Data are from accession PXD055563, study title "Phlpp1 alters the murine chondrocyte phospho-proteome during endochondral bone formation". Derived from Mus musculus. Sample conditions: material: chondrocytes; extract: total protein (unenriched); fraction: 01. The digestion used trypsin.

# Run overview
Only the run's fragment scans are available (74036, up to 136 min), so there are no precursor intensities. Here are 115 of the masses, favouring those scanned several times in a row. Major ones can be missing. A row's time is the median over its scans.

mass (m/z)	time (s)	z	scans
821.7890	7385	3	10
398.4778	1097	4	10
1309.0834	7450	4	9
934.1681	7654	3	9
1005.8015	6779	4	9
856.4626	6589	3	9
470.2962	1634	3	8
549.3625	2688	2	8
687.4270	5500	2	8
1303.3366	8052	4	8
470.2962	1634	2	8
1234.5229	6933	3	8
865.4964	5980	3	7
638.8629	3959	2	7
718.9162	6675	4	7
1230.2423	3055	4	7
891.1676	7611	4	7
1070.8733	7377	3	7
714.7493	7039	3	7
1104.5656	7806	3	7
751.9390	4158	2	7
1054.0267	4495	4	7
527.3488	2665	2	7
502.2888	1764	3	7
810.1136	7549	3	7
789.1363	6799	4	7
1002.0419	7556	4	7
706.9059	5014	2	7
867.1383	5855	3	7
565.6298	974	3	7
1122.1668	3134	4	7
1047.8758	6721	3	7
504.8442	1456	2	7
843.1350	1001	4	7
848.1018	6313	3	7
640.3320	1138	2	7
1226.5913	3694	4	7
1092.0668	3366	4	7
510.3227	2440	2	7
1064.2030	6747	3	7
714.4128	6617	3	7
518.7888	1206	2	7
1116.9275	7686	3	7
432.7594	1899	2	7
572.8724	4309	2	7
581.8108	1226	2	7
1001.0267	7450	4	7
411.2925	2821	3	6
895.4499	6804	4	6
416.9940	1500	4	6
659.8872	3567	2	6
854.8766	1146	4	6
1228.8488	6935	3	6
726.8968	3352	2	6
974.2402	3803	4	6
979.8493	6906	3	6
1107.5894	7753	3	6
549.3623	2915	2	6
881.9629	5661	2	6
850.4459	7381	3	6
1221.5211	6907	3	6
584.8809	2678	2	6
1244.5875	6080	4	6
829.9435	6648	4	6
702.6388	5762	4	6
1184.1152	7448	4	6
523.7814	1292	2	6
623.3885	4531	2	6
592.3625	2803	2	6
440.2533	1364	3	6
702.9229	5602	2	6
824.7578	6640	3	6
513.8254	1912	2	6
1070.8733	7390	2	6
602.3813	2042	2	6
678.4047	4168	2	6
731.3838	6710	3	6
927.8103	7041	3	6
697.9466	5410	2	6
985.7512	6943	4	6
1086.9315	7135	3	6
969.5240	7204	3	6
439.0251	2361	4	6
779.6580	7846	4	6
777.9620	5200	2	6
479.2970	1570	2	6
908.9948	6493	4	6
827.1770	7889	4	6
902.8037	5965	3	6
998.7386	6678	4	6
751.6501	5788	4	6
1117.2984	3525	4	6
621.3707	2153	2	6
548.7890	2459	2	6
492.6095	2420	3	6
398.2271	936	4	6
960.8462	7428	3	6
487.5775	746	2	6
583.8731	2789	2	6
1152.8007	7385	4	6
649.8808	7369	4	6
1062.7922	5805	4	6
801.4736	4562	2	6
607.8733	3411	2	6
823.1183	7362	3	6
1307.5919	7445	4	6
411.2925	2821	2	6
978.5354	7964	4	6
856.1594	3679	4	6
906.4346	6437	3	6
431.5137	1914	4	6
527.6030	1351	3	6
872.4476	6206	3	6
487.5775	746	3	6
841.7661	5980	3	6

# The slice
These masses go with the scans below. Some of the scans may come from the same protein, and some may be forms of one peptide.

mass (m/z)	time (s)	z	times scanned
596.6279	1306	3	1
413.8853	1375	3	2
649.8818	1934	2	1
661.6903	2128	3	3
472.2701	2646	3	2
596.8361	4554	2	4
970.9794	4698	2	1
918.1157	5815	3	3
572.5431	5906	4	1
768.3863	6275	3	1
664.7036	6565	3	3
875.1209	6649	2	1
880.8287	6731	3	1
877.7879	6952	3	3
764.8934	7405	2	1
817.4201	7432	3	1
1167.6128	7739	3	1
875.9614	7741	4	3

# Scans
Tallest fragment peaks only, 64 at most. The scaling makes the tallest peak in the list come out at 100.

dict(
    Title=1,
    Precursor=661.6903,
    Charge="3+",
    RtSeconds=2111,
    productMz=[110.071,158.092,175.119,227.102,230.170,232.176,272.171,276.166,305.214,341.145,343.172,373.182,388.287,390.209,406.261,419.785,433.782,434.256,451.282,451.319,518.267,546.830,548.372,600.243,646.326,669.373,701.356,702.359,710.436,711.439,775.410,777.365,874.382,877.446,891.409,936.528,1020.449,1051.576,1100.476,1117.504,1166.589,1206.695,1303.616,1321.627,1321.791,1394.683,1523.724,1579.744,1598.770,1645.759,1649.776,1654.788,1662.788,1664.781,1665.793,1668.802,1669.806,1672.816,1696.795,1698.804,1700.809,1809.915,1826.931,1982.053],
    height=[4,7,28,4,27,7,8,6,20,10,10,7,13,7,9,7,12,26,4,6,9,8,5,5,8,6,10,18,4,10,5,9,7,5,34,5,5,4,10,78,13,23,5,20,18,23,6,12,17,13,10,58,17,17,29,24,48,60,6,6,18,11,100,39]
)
Peptide: (+304.21)-EK(+304.21)PENMQQNTR
P(correct): 99%
Could also be: -
Protein: Tumor-associated glycoprotein E4 (Pvr, Q60977)
What each peak is:
- y1, 175.119
- y2, 276.166
- y3, 390.209
- y4, 518.267
- y5, 646.326
- y6, 777.365
- y7, 891.409
- y8, 1020.449
- y9, 1117.504
- y10++, 775.410
- b1, 434.256
- b2++, 433.782
- b4++, 546.830
- b5, 1206.695
- b6++, 669.373
- y1-NH3, 158.092
- y3-NH3, 373.182
- y7-NH3, 874.382
- y9-NH3, 1100.476
- a1, 406.261
- int. PEN, 341.145
- int. PENMQ, 600.243
- intact tag, 305.214

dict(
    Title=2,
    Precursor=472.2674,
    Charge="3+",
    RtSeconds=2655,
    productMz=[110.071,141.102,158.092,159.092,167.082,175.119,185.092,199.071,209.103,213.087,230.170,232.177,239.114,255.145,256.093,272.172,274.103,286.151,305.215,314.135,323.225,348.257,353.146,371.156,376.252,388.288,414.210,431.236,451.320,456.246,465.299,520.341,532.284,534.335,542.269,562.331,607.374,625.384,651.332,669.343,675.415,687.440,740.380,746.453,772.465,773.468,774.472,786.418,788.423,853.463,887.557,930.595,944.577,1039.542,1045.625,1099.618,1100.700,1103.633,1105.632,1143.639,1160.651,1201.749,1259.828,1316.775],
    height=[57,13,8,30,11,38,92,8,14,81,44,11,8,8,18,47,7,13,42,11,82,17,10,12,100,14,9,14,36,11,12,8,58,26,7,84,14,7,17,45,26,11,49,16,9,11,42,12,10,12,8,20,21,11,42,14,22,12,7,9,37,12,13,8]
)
Peptide: (+304.21)-AWIAHTQQR
P(correct): 99%
Could also be: -
Protein: Reticulocalbin-3 (Rcn3, Q8BH97)
What each peak is:
- y1, 175.119
- y3, 431.236
- y4, 532.284
- y5, 669.343
- y6, 740.380
- y7, 853.463
- y8, 1039.542
- b1, 376.252
- b2, 562.331
- b3, 675.415
- b4, 746.453
- y1-NH3, 158.092
- y2-NH3, 286.151
- y3-NH3, 414.210
- y5-H2O, 651.332
- a1, 348.257
- a2, 534.335
- immonium H, 110.071
- immonium W, 159.092
- intact tag, 305.215

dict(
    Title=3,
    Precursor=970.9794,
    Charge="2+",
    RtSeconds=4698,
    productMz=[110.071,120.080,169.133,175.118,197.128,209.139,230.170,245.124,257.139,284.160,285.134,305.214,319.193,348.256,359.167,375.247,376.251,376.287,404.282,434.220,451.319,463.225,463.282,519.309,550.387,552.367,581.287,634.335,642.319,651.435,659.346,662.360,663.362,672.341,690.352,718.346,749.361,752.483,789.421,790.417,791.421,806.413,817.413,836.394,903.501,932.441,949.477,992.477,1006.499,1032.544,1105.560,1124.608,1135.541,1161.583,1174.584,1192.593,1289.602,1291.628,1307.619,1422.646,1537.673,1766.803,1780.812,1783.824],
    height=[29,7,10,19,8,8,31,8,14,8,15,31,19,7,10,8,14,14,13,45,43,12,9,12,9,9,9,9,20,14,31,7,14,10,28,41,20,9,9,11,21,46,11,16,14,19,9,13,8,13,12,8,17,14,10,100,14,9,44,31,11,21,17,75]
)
Peptide: (+304.21)-VDDDSLGEFPVSNSR
P(correct): 99%
Could also be: -
Protein: Zinc finger protein ubi-d4 (Dpf2, Q61103)
What each peak is:
- y1, 175.118
- y4, 463.225
- y6, 659.346
- y7, 806.413
- y9, 992.477
- y10, 1105.560
- y11, 1192.593
- y12, 1307.619
- y13, 1422.646
- y14, 1537.673
- b1, 404.282
- b2, 519.309
- b3, 634.335
- b4, 749.361
- b5, 836.394
- b6, 949.477
- b7, 1006.499
- b8, 1135.541
- y2-NH3, 245.124
- y3-NH3, 359.167
- y6-NH3, 642.319
- y11-H2O, 1174.584
- y12-H2O, 1289.602
- a1, 376.287
- int. PV-CO, 169.133
- int. PV, 197.128
- int. PVS, 284.160
- immonium F, 120.080
- intact tag, 305.214

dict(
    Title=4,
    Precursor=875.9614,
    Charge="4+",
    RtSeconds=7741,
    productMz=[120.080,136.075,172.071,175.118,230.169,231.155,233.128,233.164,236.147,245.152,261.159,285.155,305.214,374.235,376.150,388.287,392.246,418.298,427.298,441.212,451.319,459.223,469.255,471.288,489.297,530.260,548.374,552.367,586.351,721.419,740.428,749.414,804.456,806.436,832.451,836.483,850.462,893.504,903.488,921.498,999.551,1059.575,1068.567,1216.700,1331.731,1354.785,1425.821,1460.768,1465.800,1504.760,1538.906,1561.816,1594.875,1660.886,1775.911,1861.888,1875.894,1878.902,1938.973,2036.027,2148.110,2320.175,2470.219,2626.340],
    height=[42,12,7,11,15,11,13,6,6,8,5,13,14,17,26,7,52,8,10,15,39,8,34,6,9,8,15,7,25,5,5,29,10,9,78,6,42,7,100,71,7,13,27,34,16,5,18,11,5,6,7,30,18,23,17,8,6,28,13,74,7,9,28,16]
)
Peptide: (+304.21)-SPPYTAFLGNLPYDVTEDSIK(+304.21)DFFR
P(correct): 99%
Could also be: -
Protein: Eukaryotic translation initiation factor 4B (Eif4b, Q8BGD9)
What each peak is:
- y1, 175.118
- y3, 469.255
- y7, 1216.700
- y8, 1331.731
- y9, 1460.768
- y10, 1561.816
- y11, 1660.886
- y12, 1775.911
- y13, 1938.973
- y14, 2036.027
- y17, 2320.175
- b1, 392.246
- b2, 489.297
- b3, 586.351
- b4, 749.414
- b5, 850.462
- b6, 921.498
- b7, 1068.567
- b11, 1465.800
- y5-NH3, 999.551
- b2-H2O, 471.288
- b5-H2O, 832.451
- b6-H2O, 903.488
- a4, 721.419
- a6, 893.504
- int. GN, 172.071
- int. FL-CO, 233.164
- int. FL, 261.159
- int. LGN, 285.155
- int. PYD, 376.150
- int. PPYT, 459.223
- int. PPYTA, 530.260
- immonium F, 120.080
- immonium Y, 136.075
- intact tag, 305.214

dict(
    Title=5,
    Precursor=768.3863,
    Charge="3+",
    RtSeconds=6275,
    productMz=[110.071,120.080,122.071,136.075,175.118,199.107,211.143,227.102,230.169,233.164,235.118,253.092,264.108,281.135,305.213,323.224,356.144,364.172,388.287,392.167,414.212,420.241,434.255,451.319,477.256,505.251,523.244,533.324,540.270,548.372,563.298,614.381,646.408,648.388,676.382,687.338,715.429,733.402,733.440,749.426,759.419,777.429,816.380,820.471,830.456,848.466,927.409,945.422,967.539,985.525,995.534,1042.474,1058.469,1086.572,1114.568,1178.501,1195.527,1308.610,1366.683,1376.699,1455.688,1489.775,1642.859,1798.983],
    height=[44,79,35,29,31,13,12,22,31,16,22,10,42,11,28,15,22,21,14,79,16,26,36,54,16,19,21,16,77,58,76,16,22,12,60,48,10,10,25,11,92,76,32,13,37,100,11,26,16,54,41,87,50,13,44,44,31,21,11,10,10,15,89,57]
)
Peptide: (+304.21)-EELTAFLH(+15.99)PEEFPHMR
P(correct): 80%
Could also be: (+304.21)-EELTAFLHP(+15.99)EEFPHMR (20%)
Protein: Reticulocalbin-3 (Rcn3, Q8BH97)
What each peak is for the leading candidate:
- y1, 175.118
- y4, 540.270
- y5, 687.338
- y6, 816.380
- y7, 945.422
- y8, 1042.474
- y9, 1195.527
- y10, 1308.610
- y11, 1455.688
- b1, 434.255
- b2, 563.298
- b3, 676.382
- b4, 777.429
- b5, 848.466
- b6, 995.534
- y4-NH3, 523.244
- y7-H2O, 927.409
- y9-NH3, 1178.501
- b4-H2O, 759.419
- b5-H2O, 830.456
- a3, 648.388
- a5, 820.471
- a6, 967.539
- int. PE-CO, 199.107
- int. PE, 227.102
- int. PH, 235.118
- int. PEE, 356.144
- int. FLH(+15.99), 414.212
- immonium H, 110.071
- immonium F, 120.080
- intact tag, 305.213

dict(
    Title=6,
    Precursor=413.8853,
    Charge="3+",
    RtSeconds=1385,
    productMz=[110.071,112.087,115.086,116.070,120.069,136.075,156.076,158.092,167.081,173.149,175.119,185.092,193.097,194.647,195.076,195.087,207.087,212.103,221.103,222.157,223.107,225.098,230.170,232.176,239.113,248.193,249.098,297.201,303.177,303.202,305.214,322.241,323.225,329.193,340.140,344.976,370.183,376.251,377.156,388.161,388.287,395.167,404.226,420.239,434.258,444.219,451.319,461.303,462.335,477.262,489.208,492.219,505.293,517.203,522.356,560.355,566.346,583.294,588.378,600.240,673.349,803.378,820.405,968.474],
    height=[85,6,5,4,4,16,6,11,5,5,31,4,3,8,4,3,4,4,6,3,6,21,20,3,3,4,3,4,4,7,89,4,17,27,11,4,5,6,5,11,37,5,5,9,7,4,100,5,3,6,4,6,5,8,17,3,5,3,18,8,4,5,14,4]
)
Peptide: (+304.21)-DGYRDGPR
P(correct): 99%
Could also be: -
Protein: Eukaryotic translation initiation factor 4B (Eif4b, Q8BGD9)
What each peak is:
- y1, 175.119
- y3, 329.193
- y4, 444.219
- y7, 820.405
- b1, 420.239
- b2, 477.262
- b6, 968.474
- y1-NH3, 158.092
- y5-NH3, 583.294
- y7-NH3, 803.378
- immonium R-NH3, 112.087
- immonium Y, 136.075
- intact tag, 305.214

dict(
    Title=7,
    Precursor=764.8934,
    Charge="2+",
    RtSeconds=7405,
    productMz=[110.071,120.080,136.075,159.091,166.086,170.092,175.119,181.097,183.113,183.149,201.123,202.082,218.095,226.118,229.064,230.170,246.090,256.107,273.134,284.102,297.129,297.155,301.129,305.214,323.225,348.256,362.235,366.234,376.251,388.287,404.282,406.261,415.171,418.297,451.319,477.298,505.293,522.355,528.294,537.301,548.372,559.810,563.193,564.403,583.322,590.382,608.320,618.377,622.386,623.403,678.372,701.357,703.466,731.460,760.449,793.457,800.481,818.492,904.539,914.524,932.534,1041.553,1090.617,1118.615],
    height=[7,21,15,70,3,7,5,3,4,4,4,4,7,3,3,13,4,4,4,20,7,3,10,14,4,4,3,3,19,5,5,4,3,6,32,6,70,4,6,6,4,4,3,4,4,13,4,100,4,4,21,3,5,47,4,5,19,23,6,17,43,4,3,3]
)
Peptide: (+304.21)-AEILSNWNMF
P(correct): 99%
Could also be: -
Protein: Reticulocalbin-3 (Rcn3, Q8BH97)
What each peak is:
- y1, 166.086
- y2, 297.129
- b1, 376.251
- b2, 505.293
- b3, 618.377
- b4, 731.460
- b5, 818.492
- b6, 932.534
- b7, 1118.615
- b5-H2O, 800.481
- b6-H2O, 914.524
- a1, 348.256
- a2, 477.298
- a3, 590.382
- a4, 703.466
- a6, 904.539
- a7, 1090.617
- int. LS-H2O, 183.113
- int. LS, 201.123
- int. SN, 202.082
- int. NM-CO, 218.095
- int. NM, 246.090
- int. NW-CO, 273.134
- int. NW, 301.129
- int. NWN, 415.171
- immonium F, 120.080
- immonium W, 159.091
- intact tag, 305.214

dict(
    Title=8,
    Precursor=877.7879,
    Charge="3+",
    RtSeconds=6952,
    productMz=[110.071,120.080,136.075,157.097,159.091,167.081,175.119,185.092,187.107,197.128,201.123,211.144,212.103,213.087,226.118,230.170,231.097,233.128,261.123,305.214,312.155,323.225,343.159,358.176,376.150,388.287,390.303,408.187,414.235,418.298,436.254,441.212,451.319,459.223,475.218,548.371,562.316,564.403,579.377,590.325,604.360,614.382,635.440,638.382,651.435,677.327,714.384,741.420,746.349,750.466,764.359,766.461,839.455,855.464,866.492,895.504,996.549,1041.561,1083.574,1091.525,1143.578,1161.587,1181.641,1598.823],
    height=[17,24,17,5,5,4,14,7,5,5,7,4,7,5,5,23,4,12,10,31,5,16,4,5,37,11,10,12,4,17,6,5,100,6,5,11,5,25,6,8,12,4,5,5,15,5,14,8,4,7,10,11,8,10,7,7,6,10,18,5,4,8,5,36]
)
Peptide: SPPYTAFLGNLPYDVTEDSIK(+304.21)
P(correct): 90%
Could also be: -
Protein: Eukaryotic translation initiation factor 4B (Eif4b, Q8BGD9)
What each peak is:
- y1, 451.319
- y2, 564.403
- y3, 651.435
- y4, 766.461
- y5, 895.504
- y6, 996.549
- b2, 185.092
- b7, 764.359
- b11, 1161.587
- b2-H2O, 167.081
- b7-H2O, 746.349
- b11-H2O, 1143.578
- a2, 157.097
- int. PPY, 358.176
- int. PYD, 376.150
- int. PPYT, 459.223
- int. PYDV, 475.218
- int. PPYTAF, 677.327
- immonium F, 120.080
- immonium Y, 136.075
- intact tag, 305.214

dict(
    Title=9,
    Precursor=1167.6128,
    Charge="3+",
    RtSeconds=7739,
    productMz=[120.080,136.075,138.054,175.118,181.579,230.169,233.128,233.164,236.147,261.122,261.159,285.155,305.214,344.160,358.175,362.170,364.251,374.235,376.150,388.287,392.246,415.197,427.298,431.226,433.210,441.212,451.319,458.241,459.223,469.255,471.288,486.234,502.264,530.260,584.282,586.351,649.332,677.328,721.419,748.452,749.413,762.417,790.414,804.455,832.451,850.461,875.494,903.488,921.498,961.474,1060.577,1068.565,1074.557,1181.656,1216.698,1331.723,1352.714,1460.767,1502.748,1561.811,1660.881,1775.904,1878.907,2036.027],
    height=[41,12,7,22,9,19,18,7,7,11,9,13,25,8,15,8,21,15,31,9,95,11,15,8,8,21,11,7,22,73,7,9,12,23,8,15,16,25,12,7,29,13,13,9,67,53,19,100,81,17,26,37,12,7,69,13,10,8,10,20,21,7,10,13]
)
The same neutral mass as scan 4, at another charge and at about the same time. The peaks in common include scan 4's y3, y7, y8, y9, y10, y11, y12 and y14.
Peptide: (+304.21)-SPPYTAFLGNLPYDVTEDSIK(+304.21)DFFR
P(correct): 99%
Could also be: -
Protein: Eukaryotic translation initiation factor 4B (Eif4b, Q8BGD9)
What each peak is:
- y1, 175.118
- y3, 469.255
- y4, 584.282
- y7, 1216.698
- y8, 1331.723
- y9, 1460.767
- y10, 1561.811
- y11, 1660.881
- y12, 1775.904
- y14, 2036.027
- b1, 392.246
- b3, 586.351
- b4, 749.413
- b5, 850.461
- b6, 921.498
- b7, 1068.565
- b8, 1181.656
- b10, 1352.714
- y13-NH3++, 961.474
- b2-H2O, 471.288
- b5-H2O, 832.451
- b6-H2O, 903.488
- a1, 364.251
- a4, 721.419
- int. PY-CO, 233.128
- int. FL-CO, 233.164
- int. PY, 261.122
- int. FL, 261.159
- int. LGN, 285.155
- int. PYT-H2O, 344.160
- int. PPY, 358.175
- int. PYT, 362.170
- int. PYD, 376.150
- int. PYTA, 433.210
- int. PPYT, 459.223
- int. PPYTA, 530.260
- int. PPYTAF, 677.328
- int. DSIK(+304.21), 748.452
- immonium F, 120.080
- immonium Y, 136.075
- intact tag, 305.214

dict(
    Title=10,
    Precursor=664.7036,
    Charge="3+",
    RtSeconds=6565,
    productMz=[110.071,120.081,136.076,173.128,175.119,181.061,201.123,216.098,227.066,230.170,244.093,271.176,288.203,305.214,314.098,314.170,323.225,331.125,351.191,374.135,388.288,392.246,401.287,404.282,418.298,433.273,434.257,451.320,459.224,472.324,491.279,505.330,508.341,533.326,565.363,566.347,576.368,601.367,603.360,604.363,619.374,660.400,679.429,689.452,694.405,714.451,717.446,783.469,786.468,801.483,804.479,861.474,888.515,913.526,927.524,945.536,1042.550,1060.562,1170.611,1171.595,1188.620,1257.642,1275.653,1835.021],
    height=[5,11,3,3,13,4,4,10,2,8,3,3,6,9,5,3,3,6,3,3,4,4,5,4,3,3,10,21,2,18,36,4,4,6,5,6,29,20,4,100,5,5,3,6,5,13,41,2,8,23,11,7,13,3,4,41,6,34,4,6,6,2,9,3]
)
Peptide: (+304.21)-EGLISQDGSSLEALLR
P(correct): 99%
Could also be: -
Protein: Zinc finger protein ubi-d4 (Dpf2, Q61103)
What each peak is:
- y1, 175.119
- y2, 288.203
- y3, 401.287
- y4, 472.324
- y5, 601.367
- y6, 714.451
- y7, 801.483
- y8, 888.515
- y9, 945.536
- y10, 1060.562
- y11, 1188.620
- y12, 1275.653
- b1, 434.257
- b2, 491.279
- b3, 604.363
- b4, 717.446
- b5, 804.479
- y2-NH3, 271.176
- y7-H2O, 783.469
- y9-H2O, 927.524
- y10-H2O, 1042.550
- y11-H2O, 1170.611
- y11-NH3, 1171.595
- y12-H2O, 1257.642
- b5-H2O, 786.468
- a3, 576.368
- a4, 689.452
- int. IS-CO, 173.128
- int. IS, 201.123
- int. SQ, 216.098
- int. QD, 244.093
- int. LEA, 314.170
- int. SQD, 331.125
- intact tag, 305.214

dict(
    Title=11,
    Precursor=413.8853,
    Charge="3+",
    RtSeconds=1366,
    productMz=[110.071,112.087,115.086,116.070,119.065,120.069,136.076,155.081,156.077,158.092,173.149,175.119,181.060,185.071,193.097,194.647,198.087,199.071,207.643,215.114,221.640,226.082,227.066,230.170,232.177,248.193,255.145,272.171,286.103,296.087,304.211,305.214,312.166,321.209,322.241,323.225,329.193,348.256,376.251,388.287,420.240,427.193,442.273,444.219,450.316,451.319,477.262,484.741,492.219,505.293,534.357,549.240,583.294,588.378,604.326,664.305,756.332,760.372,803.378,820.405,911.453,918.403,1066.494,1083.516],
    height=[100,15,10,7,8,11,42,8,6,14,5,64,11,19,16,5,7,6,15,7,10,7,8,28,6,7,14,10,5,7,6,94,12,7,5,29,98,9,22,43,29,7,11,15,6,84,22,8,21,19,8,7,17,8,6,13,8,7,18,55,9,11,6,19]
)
Same precursor as scan 6 and at about the same time. The peaks in common include scan 6's b1, b2, y1, y3, y4 and y7.
Peptide: (+304.21)-DGYRDGPR
P(correct): 99%
Could also be: -
Protein: Eukaryotic translation initiation factor 4B (Eif4b, Q8BGD9)
What each peak is:
- y1, 175.119
- y2, 272.171
- y3, 329.193
- y4, 444.219
- y7, 820.405
- b1, 420.240
- b2, 477.262
- b5, 911.453
- b6++, 484.741
- y1-NH3, 158.092
- y2-NH3, 255.145
- y3-NH3, 312.166
- y4-NH3, 427.193
- y5-NH3, 583.294
- y7-NH3, 803.378
- int. GYRD, 492.219
- immonium R-NH3, 112.087
- immonium Y, 136.076
- intact tag, 305.214

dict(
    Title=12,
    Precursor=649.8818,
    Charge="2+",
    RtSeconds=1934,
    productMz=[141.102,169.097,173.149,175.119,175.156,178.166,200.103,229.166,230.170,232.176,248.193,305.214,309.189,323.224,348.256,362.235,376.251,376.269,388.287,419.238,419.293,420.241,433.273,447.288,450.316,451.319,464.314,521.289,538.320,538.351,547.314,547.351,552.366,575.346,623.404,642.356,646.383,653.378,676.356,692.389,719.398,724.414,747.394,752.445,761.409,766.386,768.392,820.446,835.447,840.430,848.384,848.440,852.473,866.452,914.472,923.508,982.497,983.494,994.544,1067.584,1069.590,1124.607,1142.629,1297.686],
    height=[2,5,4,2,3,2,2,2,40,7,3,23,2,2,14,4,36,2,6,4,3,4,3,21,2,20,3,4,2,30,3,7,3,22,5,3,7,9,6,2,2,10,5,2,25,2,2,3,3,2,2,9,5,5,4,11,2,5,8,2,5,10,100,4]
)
Peptide: (+304.21)-AAQADSK(+304.21)
P(correct): 99%
Could also be: -
Protein: RalBP1-associated Eps domain-containing protein 1 (Reps1, O54916)
What each peak is:
- y1, 451.319
- y2, 538.351
- y3, 653.378
- y4, 724.414
- y5, 852.473
- y6, 923.508
- b1, 376.251
- b2, 447.288
- b3, 575.346
- b4, 646.383
- b5, 761.409
- b6, 848.440
- y5-NH3, 835.447
- a1, 348.256
- a2, 419.293
- a3, 547.351
- a6, 820.446
- int. AQ, 200.103
- intact tag, 305.214

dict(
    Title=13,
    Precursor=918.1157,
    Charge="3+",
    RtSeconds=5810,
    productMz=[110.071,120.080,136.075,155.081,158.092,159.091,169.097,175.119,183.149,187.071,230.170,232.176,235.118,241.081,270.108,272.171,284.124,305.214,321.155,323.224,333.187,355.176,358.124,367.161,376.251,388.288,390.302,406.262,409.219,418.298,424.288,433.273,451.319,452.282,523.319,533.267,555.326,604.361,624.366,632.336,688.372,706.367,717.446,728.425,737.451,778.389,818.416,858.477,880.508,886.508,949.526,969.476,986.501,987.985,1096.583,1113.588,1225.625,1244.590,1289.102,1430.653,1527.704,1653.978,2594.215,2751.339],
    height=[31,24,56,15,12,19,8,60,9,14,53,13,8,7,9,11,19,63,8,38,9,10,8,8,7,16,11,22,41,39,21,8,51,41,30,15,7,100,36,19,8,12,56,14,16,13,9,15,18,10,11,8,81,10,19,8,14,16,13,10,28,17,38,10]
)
Peptide: (+304.21)-IADLYSEEPGEEEPAWVQTER
P(correct): 99%
Could also be: -
Protein: Reticulocalbin-3 (Rcn3, Q8BH97)
What each peak is:
- y1, 175.119
- y4, 533.267
- y5, 632.336
- y6, 818.416
- y8, 986.501
- y10, 1244.590
- y12, 1430.653
- y13, 1527.704
- b1, 418.298
- b3, 604.361
- b4, 717.446
- b5, 880.508
- b7, 1096.583
- b8, 1225.625
- y1-NH3, 158.092
- y8-NH3, 969.476
- b6-H2O, 949.526
- a1, 390.302
- int. PG, 155.081
- int. PA, 169.097
- int. AD, 187.071
- int. EPG, 284.124
- int. PAW, 355.176
- immonium Y, 136.075
- immonium W, 159.091
- intact tag, 305.214

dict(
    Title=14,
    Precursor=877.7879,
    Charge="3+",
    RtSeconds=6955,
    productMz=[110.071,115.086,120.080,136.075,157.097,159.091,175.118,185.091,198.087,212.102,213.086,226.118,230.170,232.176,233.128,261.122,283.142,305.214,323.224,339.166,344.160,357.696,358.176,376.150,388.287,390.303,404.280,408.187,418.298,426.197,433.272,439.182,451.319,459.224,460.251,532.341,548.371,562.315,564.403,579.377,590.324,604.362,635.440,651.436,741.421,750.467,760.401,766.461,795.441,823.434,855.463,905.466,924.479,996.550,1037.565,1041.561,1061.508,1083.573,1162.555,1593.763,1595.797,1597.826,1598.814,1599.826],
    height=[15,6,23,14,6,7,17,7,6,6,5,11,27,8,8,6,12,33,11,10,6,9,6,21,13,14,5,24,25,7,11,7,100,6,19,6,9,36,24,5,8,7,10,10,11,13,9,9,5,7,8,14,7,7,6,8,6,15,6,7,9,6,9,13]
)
The same precursor as scan 8 and at about the same time. Shared peaks include that scan's b2, y1, y2, y3, y4 and y6.
Peptide: SPPYTAFLGNLPYDVTEDSIK(+304.21)
P(correct): 90%
Could also be: -
Protein: Eukaryotic translation initiation factor 4B (Eif4b, Q8BGD9)
What each peak is:
- y1, 451.319
- y2, 564.403
- y3, 651.436
- y4, 766.461
- y6, 996.550
- b2, 185.091
- a2, 157.097
- int. PPY, 358.176
- int. PYD, 376.150
- int. PPYT, 459.224
- immonium F, 120.080
- immonium Y, 136.075
- intact tag, 305.214

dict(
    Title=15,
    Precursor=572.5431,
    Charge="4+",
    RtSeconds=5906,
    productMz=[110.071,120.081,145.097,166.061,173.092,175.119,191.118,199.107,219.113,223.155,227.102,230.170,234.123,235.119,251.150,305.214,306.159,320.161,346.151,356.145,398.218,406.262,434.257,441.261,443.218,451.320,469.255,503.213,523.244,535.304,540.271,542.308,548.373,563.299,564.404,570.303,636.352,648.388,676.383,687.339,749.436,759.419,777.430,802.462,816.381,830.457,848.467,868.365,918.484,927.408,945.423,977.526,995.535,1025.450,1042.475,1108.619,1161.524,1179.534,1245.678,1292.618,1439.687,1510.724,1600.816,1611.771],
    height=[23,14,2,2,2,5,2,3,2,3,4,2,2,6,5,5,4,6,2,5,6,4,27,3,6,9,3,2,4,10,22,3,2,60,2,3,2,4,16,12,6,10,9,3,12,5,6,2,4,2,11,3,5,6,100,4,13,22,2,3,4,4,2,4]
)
Peptide: (+304.21)-EELTAFLHPEEFPHMR
P(correct): 99%
Could also be: -
Protein: Reticulocalbin-3 (Rcn3, Q8BH97)
What each peak is:
- y1, 175.119
- y2, 306.159
- y3, 443.218
- y4, 540.271
- y5, 687.339
- y6, 816.381
- y7, 945.423
- y8, 1042.475
- y9, 1179.534
- y10, 1292.618
- y11, 1439.687
- y12, 1510.724
- y13, 1611.771
- b1, 434.257
- b2, 563.299
- b3, 676.383
- b4, 777.430
- b5, 848.467
- b6, 995.535
- b7, 1108.619
- b8, 1245.678
- b11, 1600.816
- y4-NH3, 523.244
- y7-H2O, 927.408
- y8-NH3, 1025.450
- y9-H2O, 1161.524
- b4-H2O, 759.419
- b5-H2O, 830.457
- b6-H2O, 977.526
- a1, 406.262
- a2, 535.304
- a3, 648.388
- a4, 749.436
- int. TA-CO, 145.097
- int. TA, 173.092
- int. AF-CO, 191.118
- int. PE-CO, 199.107
- int. AF, 219.113
- int. LH-CO, 223.155
- int. PE, 227.102
- int. HP, 235.119
- int. LH, 251.150
- int. TAF, 320.161
- int. PEE, 356.145
- int. FLH, 398.218
- int. AFLH, 469.255
- int. PEEF, 503.213
- immonium H, 110.071
- immonium F, 120.081
- intact tag, 305.214

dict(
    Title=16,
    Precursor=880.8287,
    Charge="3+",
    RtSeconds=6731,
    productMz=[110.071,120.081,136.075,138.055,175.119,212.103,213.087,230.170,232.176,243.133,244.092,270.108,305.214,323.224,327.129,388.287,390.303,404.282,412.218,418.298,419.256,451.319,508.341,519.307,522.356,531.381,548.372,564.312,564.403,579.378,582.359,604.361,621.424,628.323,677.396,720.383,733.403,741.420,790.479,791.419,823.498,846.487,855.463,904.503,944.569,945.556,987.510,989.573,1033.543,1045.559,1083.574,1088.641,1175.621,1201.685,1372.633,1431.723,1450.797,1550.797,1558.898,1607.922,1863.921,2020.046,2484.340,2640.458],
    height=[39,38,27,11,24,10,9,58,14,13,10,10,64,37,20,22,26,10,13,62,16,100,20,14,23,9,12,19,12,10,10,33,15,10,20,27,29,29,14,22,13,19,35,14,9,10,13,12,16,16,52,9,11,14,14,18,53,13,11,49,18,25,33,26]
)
Peptide: no peptide assigned

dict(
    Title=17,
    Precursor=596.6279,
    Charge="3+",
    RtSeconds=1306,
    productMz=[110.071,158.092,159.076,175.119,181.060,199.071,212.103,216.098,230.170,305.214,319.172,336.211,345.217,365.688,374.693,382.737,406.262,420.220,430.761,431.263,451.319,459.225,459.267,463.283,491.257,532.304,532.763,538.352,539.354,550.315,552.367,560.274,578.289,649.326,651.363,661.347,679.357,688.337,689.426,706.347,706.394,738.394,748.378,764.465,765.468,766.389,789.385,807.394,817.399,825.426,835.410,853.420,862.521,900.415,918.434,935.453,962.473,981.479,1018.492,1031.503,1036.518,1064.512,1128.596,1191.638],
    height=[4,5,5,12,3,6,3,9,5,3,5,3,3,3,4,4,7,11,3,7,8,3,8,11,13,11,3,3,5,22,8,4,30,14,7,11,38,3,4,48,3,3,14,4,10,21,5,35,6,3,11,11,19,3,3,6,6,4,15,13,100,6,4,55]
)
Peptide: (+304.21)-TGSESSQTGASATSGR
P(correct): 99%
Could also be: -
Protein: Eukaryotic translation initiation factor 4B (Eif4b, Q8BGD9)
What each peak is:
- y1, 175.119
- y3, 319.172
- y4, 420.220
- y5, 491.257
- y6, 578.289
- y7, 649.326
- y8, 706.347
- y9, 807.394
- y10, 935.453
- b1, 406.262
- b2, 463.283
- b3, 550.315
- b4, 679.357
- b5, 766.389
- b6, 853.420
- b7, 981.479
- y1-NH3, 158.092
- y6-H2O, 560.274
- y8-H2O, 688.337
- y9-H2O, 789.385
- y10-NH3, 918.434
- y10-H2O++, 459.225
- b3-H2O, 532.304
- b4-H2O, 661.347
- b5-H2O, 748.378
- b6-H2O, 835.410
- b8-H2O, 1064.512
- a4, 651.363
- a5, 738.394
- a6, 825.426
- int. TG, 159.076
- int. SQ, 216.098
- intact tag, 305.214

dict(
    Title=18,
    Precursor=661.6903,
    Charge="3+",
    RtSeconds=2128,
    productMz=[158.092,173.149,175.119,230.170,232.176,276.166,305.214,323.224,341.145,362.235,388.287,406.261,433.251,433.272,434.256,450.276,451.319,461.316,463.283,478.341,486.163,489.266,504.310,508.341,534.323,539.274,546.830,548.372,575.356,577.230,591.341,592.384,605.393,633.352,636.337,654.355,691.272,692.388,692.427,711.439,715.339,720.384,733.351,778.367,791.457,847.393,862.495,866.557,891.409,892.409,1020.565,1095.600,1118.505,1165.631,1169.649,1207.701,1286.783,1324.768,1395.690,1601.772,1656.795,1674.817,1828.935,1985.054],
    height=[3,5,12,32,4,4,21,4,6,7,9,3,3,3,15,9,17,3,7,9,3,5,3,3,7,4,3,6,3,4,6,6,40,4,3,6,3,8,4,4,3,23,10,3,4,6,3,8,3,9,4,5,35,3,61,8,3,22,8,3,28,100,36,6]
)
Same precursor as scan 1 and at about the same time. Shared peaks include scan 1's b1, b4++, y1, y2 and y7.
Peptide: (+304.21)-EK(+304.21)PENMQQNTR
P(correct): 90%
Could also be: -
Protein: Tumor-associated glycoprotein E4 (Pvr, Q60977)
What each peak is:
- y1, 175.119
- y2, 276.166
- y7, 891.409
- b1, 434.256
- b2, 866.557
- b4++, 546.830
- y1-NH3, 158.092
- a1, 406.261
- intact tag, 305.214

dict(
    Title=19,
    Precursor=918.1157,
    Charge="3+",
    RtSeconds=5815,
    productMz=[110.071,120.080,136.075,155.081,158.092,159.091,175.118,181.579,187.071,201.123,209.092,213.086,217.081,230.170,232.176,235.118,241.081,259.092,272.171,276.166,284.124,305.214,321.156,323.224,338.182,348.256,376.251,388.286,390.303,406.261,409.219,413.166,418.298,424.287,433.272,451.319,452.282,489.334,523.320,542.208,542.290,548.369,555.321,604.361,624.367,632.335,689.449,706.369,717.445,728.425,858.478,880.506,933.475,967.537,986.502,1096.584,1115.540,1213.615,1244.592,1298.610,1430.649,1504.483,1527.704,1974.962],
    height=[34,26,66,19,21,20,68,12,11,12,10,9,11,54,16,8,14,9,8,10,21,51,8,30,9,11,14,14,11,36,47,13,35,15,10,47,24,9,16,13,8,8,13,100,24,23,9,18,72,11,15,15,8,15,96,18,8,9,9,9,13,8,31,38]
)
The same precursor as scan 13 and at about the same time. Shared peaks include that scan's b5, b7, y1, y5, y8, y10, y12 and y13.
Peptide: (+304.21)-IADLYSEEPGEEEPAWVQTER
P(correct): 99%
Could also be: -
Protein: Reticulocalbin-3 (Rcn3, Q8BH97)
What each peak is:
- y1, 175.118
- y5, 632.335
- y8, 986.502
- y9, 1115.540
- y10, 1244.592
- y12, 1430.649
- y13, 1527.704
- b1, 418.298
- b2, 489.334
- b3, 604.361
- b4, 717.445
- b5, 880.506
- b6, 967.537
- b7, 1096.584
- y1-NH3, 158.092
- a1, 390.303
- a4, 689.449
- int. PG, 155.081
- int. AD, 187.071
- int. SE, 217.081
- int. EE-H2O, 241.081
- int. EE, 259.092
- int. EPG, 284.124
- int. EEPG, 413.166
- int. PGEEE, 542.208
- immonium Y, 136.075
- immonium W, 159.091
- intact tag, 305.214

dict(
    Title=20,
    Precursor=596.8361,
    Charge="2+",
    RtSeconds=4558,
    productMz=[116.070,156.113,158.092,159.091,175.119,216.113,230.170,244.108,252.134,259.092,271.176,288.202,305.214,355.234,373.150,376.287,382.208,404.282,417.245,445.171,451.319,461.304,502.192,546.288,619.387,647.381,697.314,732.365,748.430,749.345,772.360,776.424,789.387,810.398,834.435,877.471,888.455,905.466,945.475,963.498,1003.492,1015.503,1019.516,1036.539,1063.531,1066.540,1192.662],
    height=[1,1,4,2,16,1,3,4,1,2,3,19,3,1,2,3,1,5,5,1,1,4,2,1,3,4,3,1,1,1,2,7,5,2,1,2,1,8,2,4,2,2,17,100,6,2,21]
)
Peptide: (+304.21)-VGWEELR
P(correct): 99%
Could also be: -
Protein: Reticulocalbin-3 (Rcn3, Q8BH97)
What each peak is:
- y1, 175.119
- y2, 288.202
- y3, 417.245
- y4, 546.288
- y5, 732.365
- y6, 789.387
- b1, 404.282
- b2, 461.304
- b3, 647.381
- b4, 776.424
- b5, 905.466
- y1-NH3, 158.092
- y2-NH3, 271.176
- y6-NH3, 772.360
- a1, 376.287
- a3, 619.387
- a4, 748.430
- a5, 877.471
- precursor, 1192.662
- int. GWE, 373.150
- int. WEE, 445.171
- int. GWEE, 502.192
- immonium W, 159.091
- intact tag, 305.214

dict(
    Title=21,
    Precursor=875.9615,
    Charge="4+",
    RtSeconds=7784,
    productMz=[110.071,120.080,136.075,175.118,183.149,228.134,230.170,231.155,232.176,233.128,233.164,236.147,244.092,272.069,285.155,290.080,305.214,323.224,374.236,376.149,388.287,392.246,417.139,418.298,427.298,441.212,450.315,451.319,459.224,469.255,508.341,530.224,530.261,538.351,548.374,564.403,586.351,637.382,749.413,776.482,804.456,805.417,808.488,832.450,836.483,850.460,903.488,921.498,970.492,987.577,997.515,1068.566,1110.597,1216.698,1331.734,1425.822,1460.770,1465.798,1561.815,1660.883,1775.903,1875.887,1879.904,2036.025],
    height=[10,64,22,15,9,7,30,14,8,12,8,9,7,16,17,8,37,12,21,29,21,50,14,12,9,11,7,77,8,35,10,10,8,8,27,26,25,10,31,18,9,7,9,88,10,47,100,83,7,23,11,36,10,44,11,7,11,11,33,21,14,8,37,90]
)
Same neutral mass as scan 9, at another charge. Recurring here: scan 9's y3, y7, y8, y9, y10, y11, y12 and y14.
Peptide: (+304.21)-SPPYTAFLGNLPYDVTEDSIK(+304.21)DFFR
P(correct): 99%
Could also be: -
Protein: Eukaryotic translation initiation factor 4B (Eif4b, Q8BGD9)
What each peak is:
- y1, 175.118
- y3, 469.255
- y7, 1216.698
- y8, 1331.734
- y9, 1460.770
- y10, 1561.815
- y11, 1660.883
- y12, 1775.903
- y14, 2036.025
- b1, 392.246
- b3, 586.351
- b4, 749.413
- b5, 850.460
- b6, 921.498
- b7, 1068.566
- b11, 1465.798
- b5-H2O, 832.450
- b6-H2O, 903.488
- int. NL, 228.134
- int. LGN, 285.155
- int. PYD, 376.149
- int. PPYT, 459.224
- int. PPYTA, 530.261
- int. IK(+304.21)DF, 808.488
- immonium F, 120.080
- immonium Y, 136.075
- intact tag, 305.214

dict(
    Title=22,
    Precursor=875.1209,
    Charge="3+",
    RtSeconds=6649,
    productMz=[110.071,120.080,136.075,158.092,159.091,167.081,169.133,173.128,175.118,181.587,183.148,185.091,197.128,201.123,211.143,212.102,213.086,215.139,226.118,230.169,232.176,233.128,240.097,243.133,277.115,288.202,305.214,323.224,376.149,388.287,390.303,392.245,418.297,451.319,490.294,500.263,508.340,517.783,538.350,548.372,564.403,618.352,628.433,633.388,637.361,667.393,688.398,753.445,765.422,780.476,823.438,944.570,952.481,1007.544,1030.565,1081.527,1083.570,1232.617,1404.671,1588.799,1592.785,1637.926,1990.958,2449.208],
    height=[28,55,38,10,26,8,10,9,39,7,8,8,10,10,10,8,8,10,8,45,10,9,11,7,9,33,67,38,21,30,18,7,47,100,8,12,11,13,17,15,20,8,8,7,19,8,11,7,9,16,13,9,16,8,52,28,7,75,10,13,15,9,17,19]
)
Peptide: (+304.21)-IVDRMDLAGDSDGWVSLAELR selected as M+1
P(correct): 90%
Could also be: -
Protein: Reticulocalbin-3 (Rcn3, Q8BH97)
What each peak is:
- y1, 175.118
- y2, 288.202
- y6, 688.398
- y9, 1030.565
- y11, 1232.617
- y13, 1404.671
- y15, 1588.799
- y18, 1990.958
- b1, 418.297
- b6++, 517.783
- b12, 1592.785
- y1-NH3, 158.092
- a1, 390.303
- immonium W, 159.091
- intact tag, 305.214

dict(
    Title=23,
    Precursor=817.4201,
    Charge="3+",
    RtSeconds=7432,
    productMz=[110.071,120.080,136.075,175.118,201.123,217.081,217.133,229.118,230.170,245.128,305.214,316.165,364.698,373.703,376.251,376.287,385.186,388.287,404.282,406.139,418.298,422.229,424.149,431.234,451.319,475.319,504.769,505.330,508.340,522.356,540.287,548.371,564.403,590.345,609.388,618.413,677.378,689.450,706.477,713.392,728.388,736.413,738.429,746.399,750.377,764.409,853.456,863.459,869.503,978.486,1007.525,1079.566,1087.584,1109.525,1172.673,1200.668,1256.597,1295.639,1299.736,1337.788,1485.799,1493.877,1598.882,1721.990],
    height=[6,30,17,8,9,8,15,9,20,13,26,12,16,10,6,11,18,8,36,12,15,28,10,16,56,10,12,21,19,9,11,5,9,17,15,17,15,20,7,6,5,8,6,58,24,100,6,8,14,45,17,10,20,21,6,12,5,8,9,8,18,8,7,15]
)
Peptide: (+304.21)-LGC(+57.02)DLDMFLDLDETGK(+304.21)
P(correct): 98%
Could also be: -
Protein: Poly(A) RNA polymerase, mitochondrial (Mtpap, Q9D0D3)
What each peak is:
- y1, 451.319
- y2, 508.340
- y3, 609.388
- y4, 738.429
- y5, 853.456
- b1, 418.298
- b2, 475.319
- b4, 750.377
- b5, 863.459
- b6, 978.486
- b7, 1109.525
- b8, 1256.597
- immonium F, 120.080
- intact tag, 305.214

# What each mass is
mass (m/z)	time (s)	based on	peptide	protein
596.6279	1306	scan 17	(+304.21)-TGSESSQTGASATSGR	Eif4b
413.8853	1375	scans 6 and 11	(+304.21)-DGYRDGPR	Eif4b
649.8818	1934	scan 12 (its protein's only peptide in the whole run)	(+304.21)-AAQADSK(+304.21)	Reps1 (rests on one peptide)
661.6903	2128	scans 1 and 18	(+304.21)-EK(+304.21)PENMQQNTR	Pvr
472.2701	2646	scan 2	(+304.21)-AWIAHTQQR	Rcn3
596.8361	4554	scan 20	(+304.21)-VGWEELR	Rcn3
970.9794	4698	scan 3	(+304.21)-VDDDSLGEFPVSNSR	Dpf2
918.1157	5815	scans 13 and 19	(+304.21)-IADLYSEEPGEEEPAWVQTER	Rcn3
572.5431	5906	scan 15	(+304.21)-EELTAFLHPEEFPHMR	Rcn3
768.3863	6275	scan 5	(+304.21)-EELTAFLH(+15.99)PEEFPHMR (site uncertain)	Rcn3
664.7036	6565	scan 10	(+304.21)-EGLISQDGSSLEALLR	Dpf2
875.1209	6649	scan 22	(+304.21)-IVDRMDLAGDSDGWVSLAELR selected as M+1	Rcn3
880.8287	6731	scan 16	not assigned	-
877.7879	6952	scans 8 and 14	SPPYTAFLGNLPYDVTEDSIK(+304.21)	Eif4b
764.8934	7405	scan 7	(+304.21)-AEILSNWNMF	Rcn3
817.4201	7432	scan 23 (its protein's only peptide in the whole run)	(+304.21)-LGC(+57.02)DLDMFLDLDETGK(+304.21)	Mtpap (rests on one peptide)
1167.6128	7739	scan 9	(+304.21)-SPPYTAFLGNLPYDVTEDSIK(+304.21)DFFR	Eif4b
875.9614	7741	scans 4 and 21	(+304.21)-SPPYTAFLGNLPYDVTEDSIK(+304.21)DFFR	Eif4b

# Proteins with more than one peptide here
- Scans 2, 5, 7, 13, 15, 19, 20 and 22: 6 peptides of Reticulocalbin-3 (Rcn3, Q8BH97). These scans cover residues 83-112, 133-139, 186-201, 226-246 and 300-309 of its 328 residues.
- Scans 3 and 10: 2 peptides of Zinc finger protein ubi-d4 (Dpf2, Q61103). These scans cover residues 109-124 and 138-152 of its 391 residues.
- Scans 4, 6, 8, 9, 11, 14, 17 and 21: 4 peptides of Eukaryotic translation initiation factor 4B (Eif4b, Q8BGD9). These scans cover residues 93-117, 239-246 and 420-435 of its 611 residues.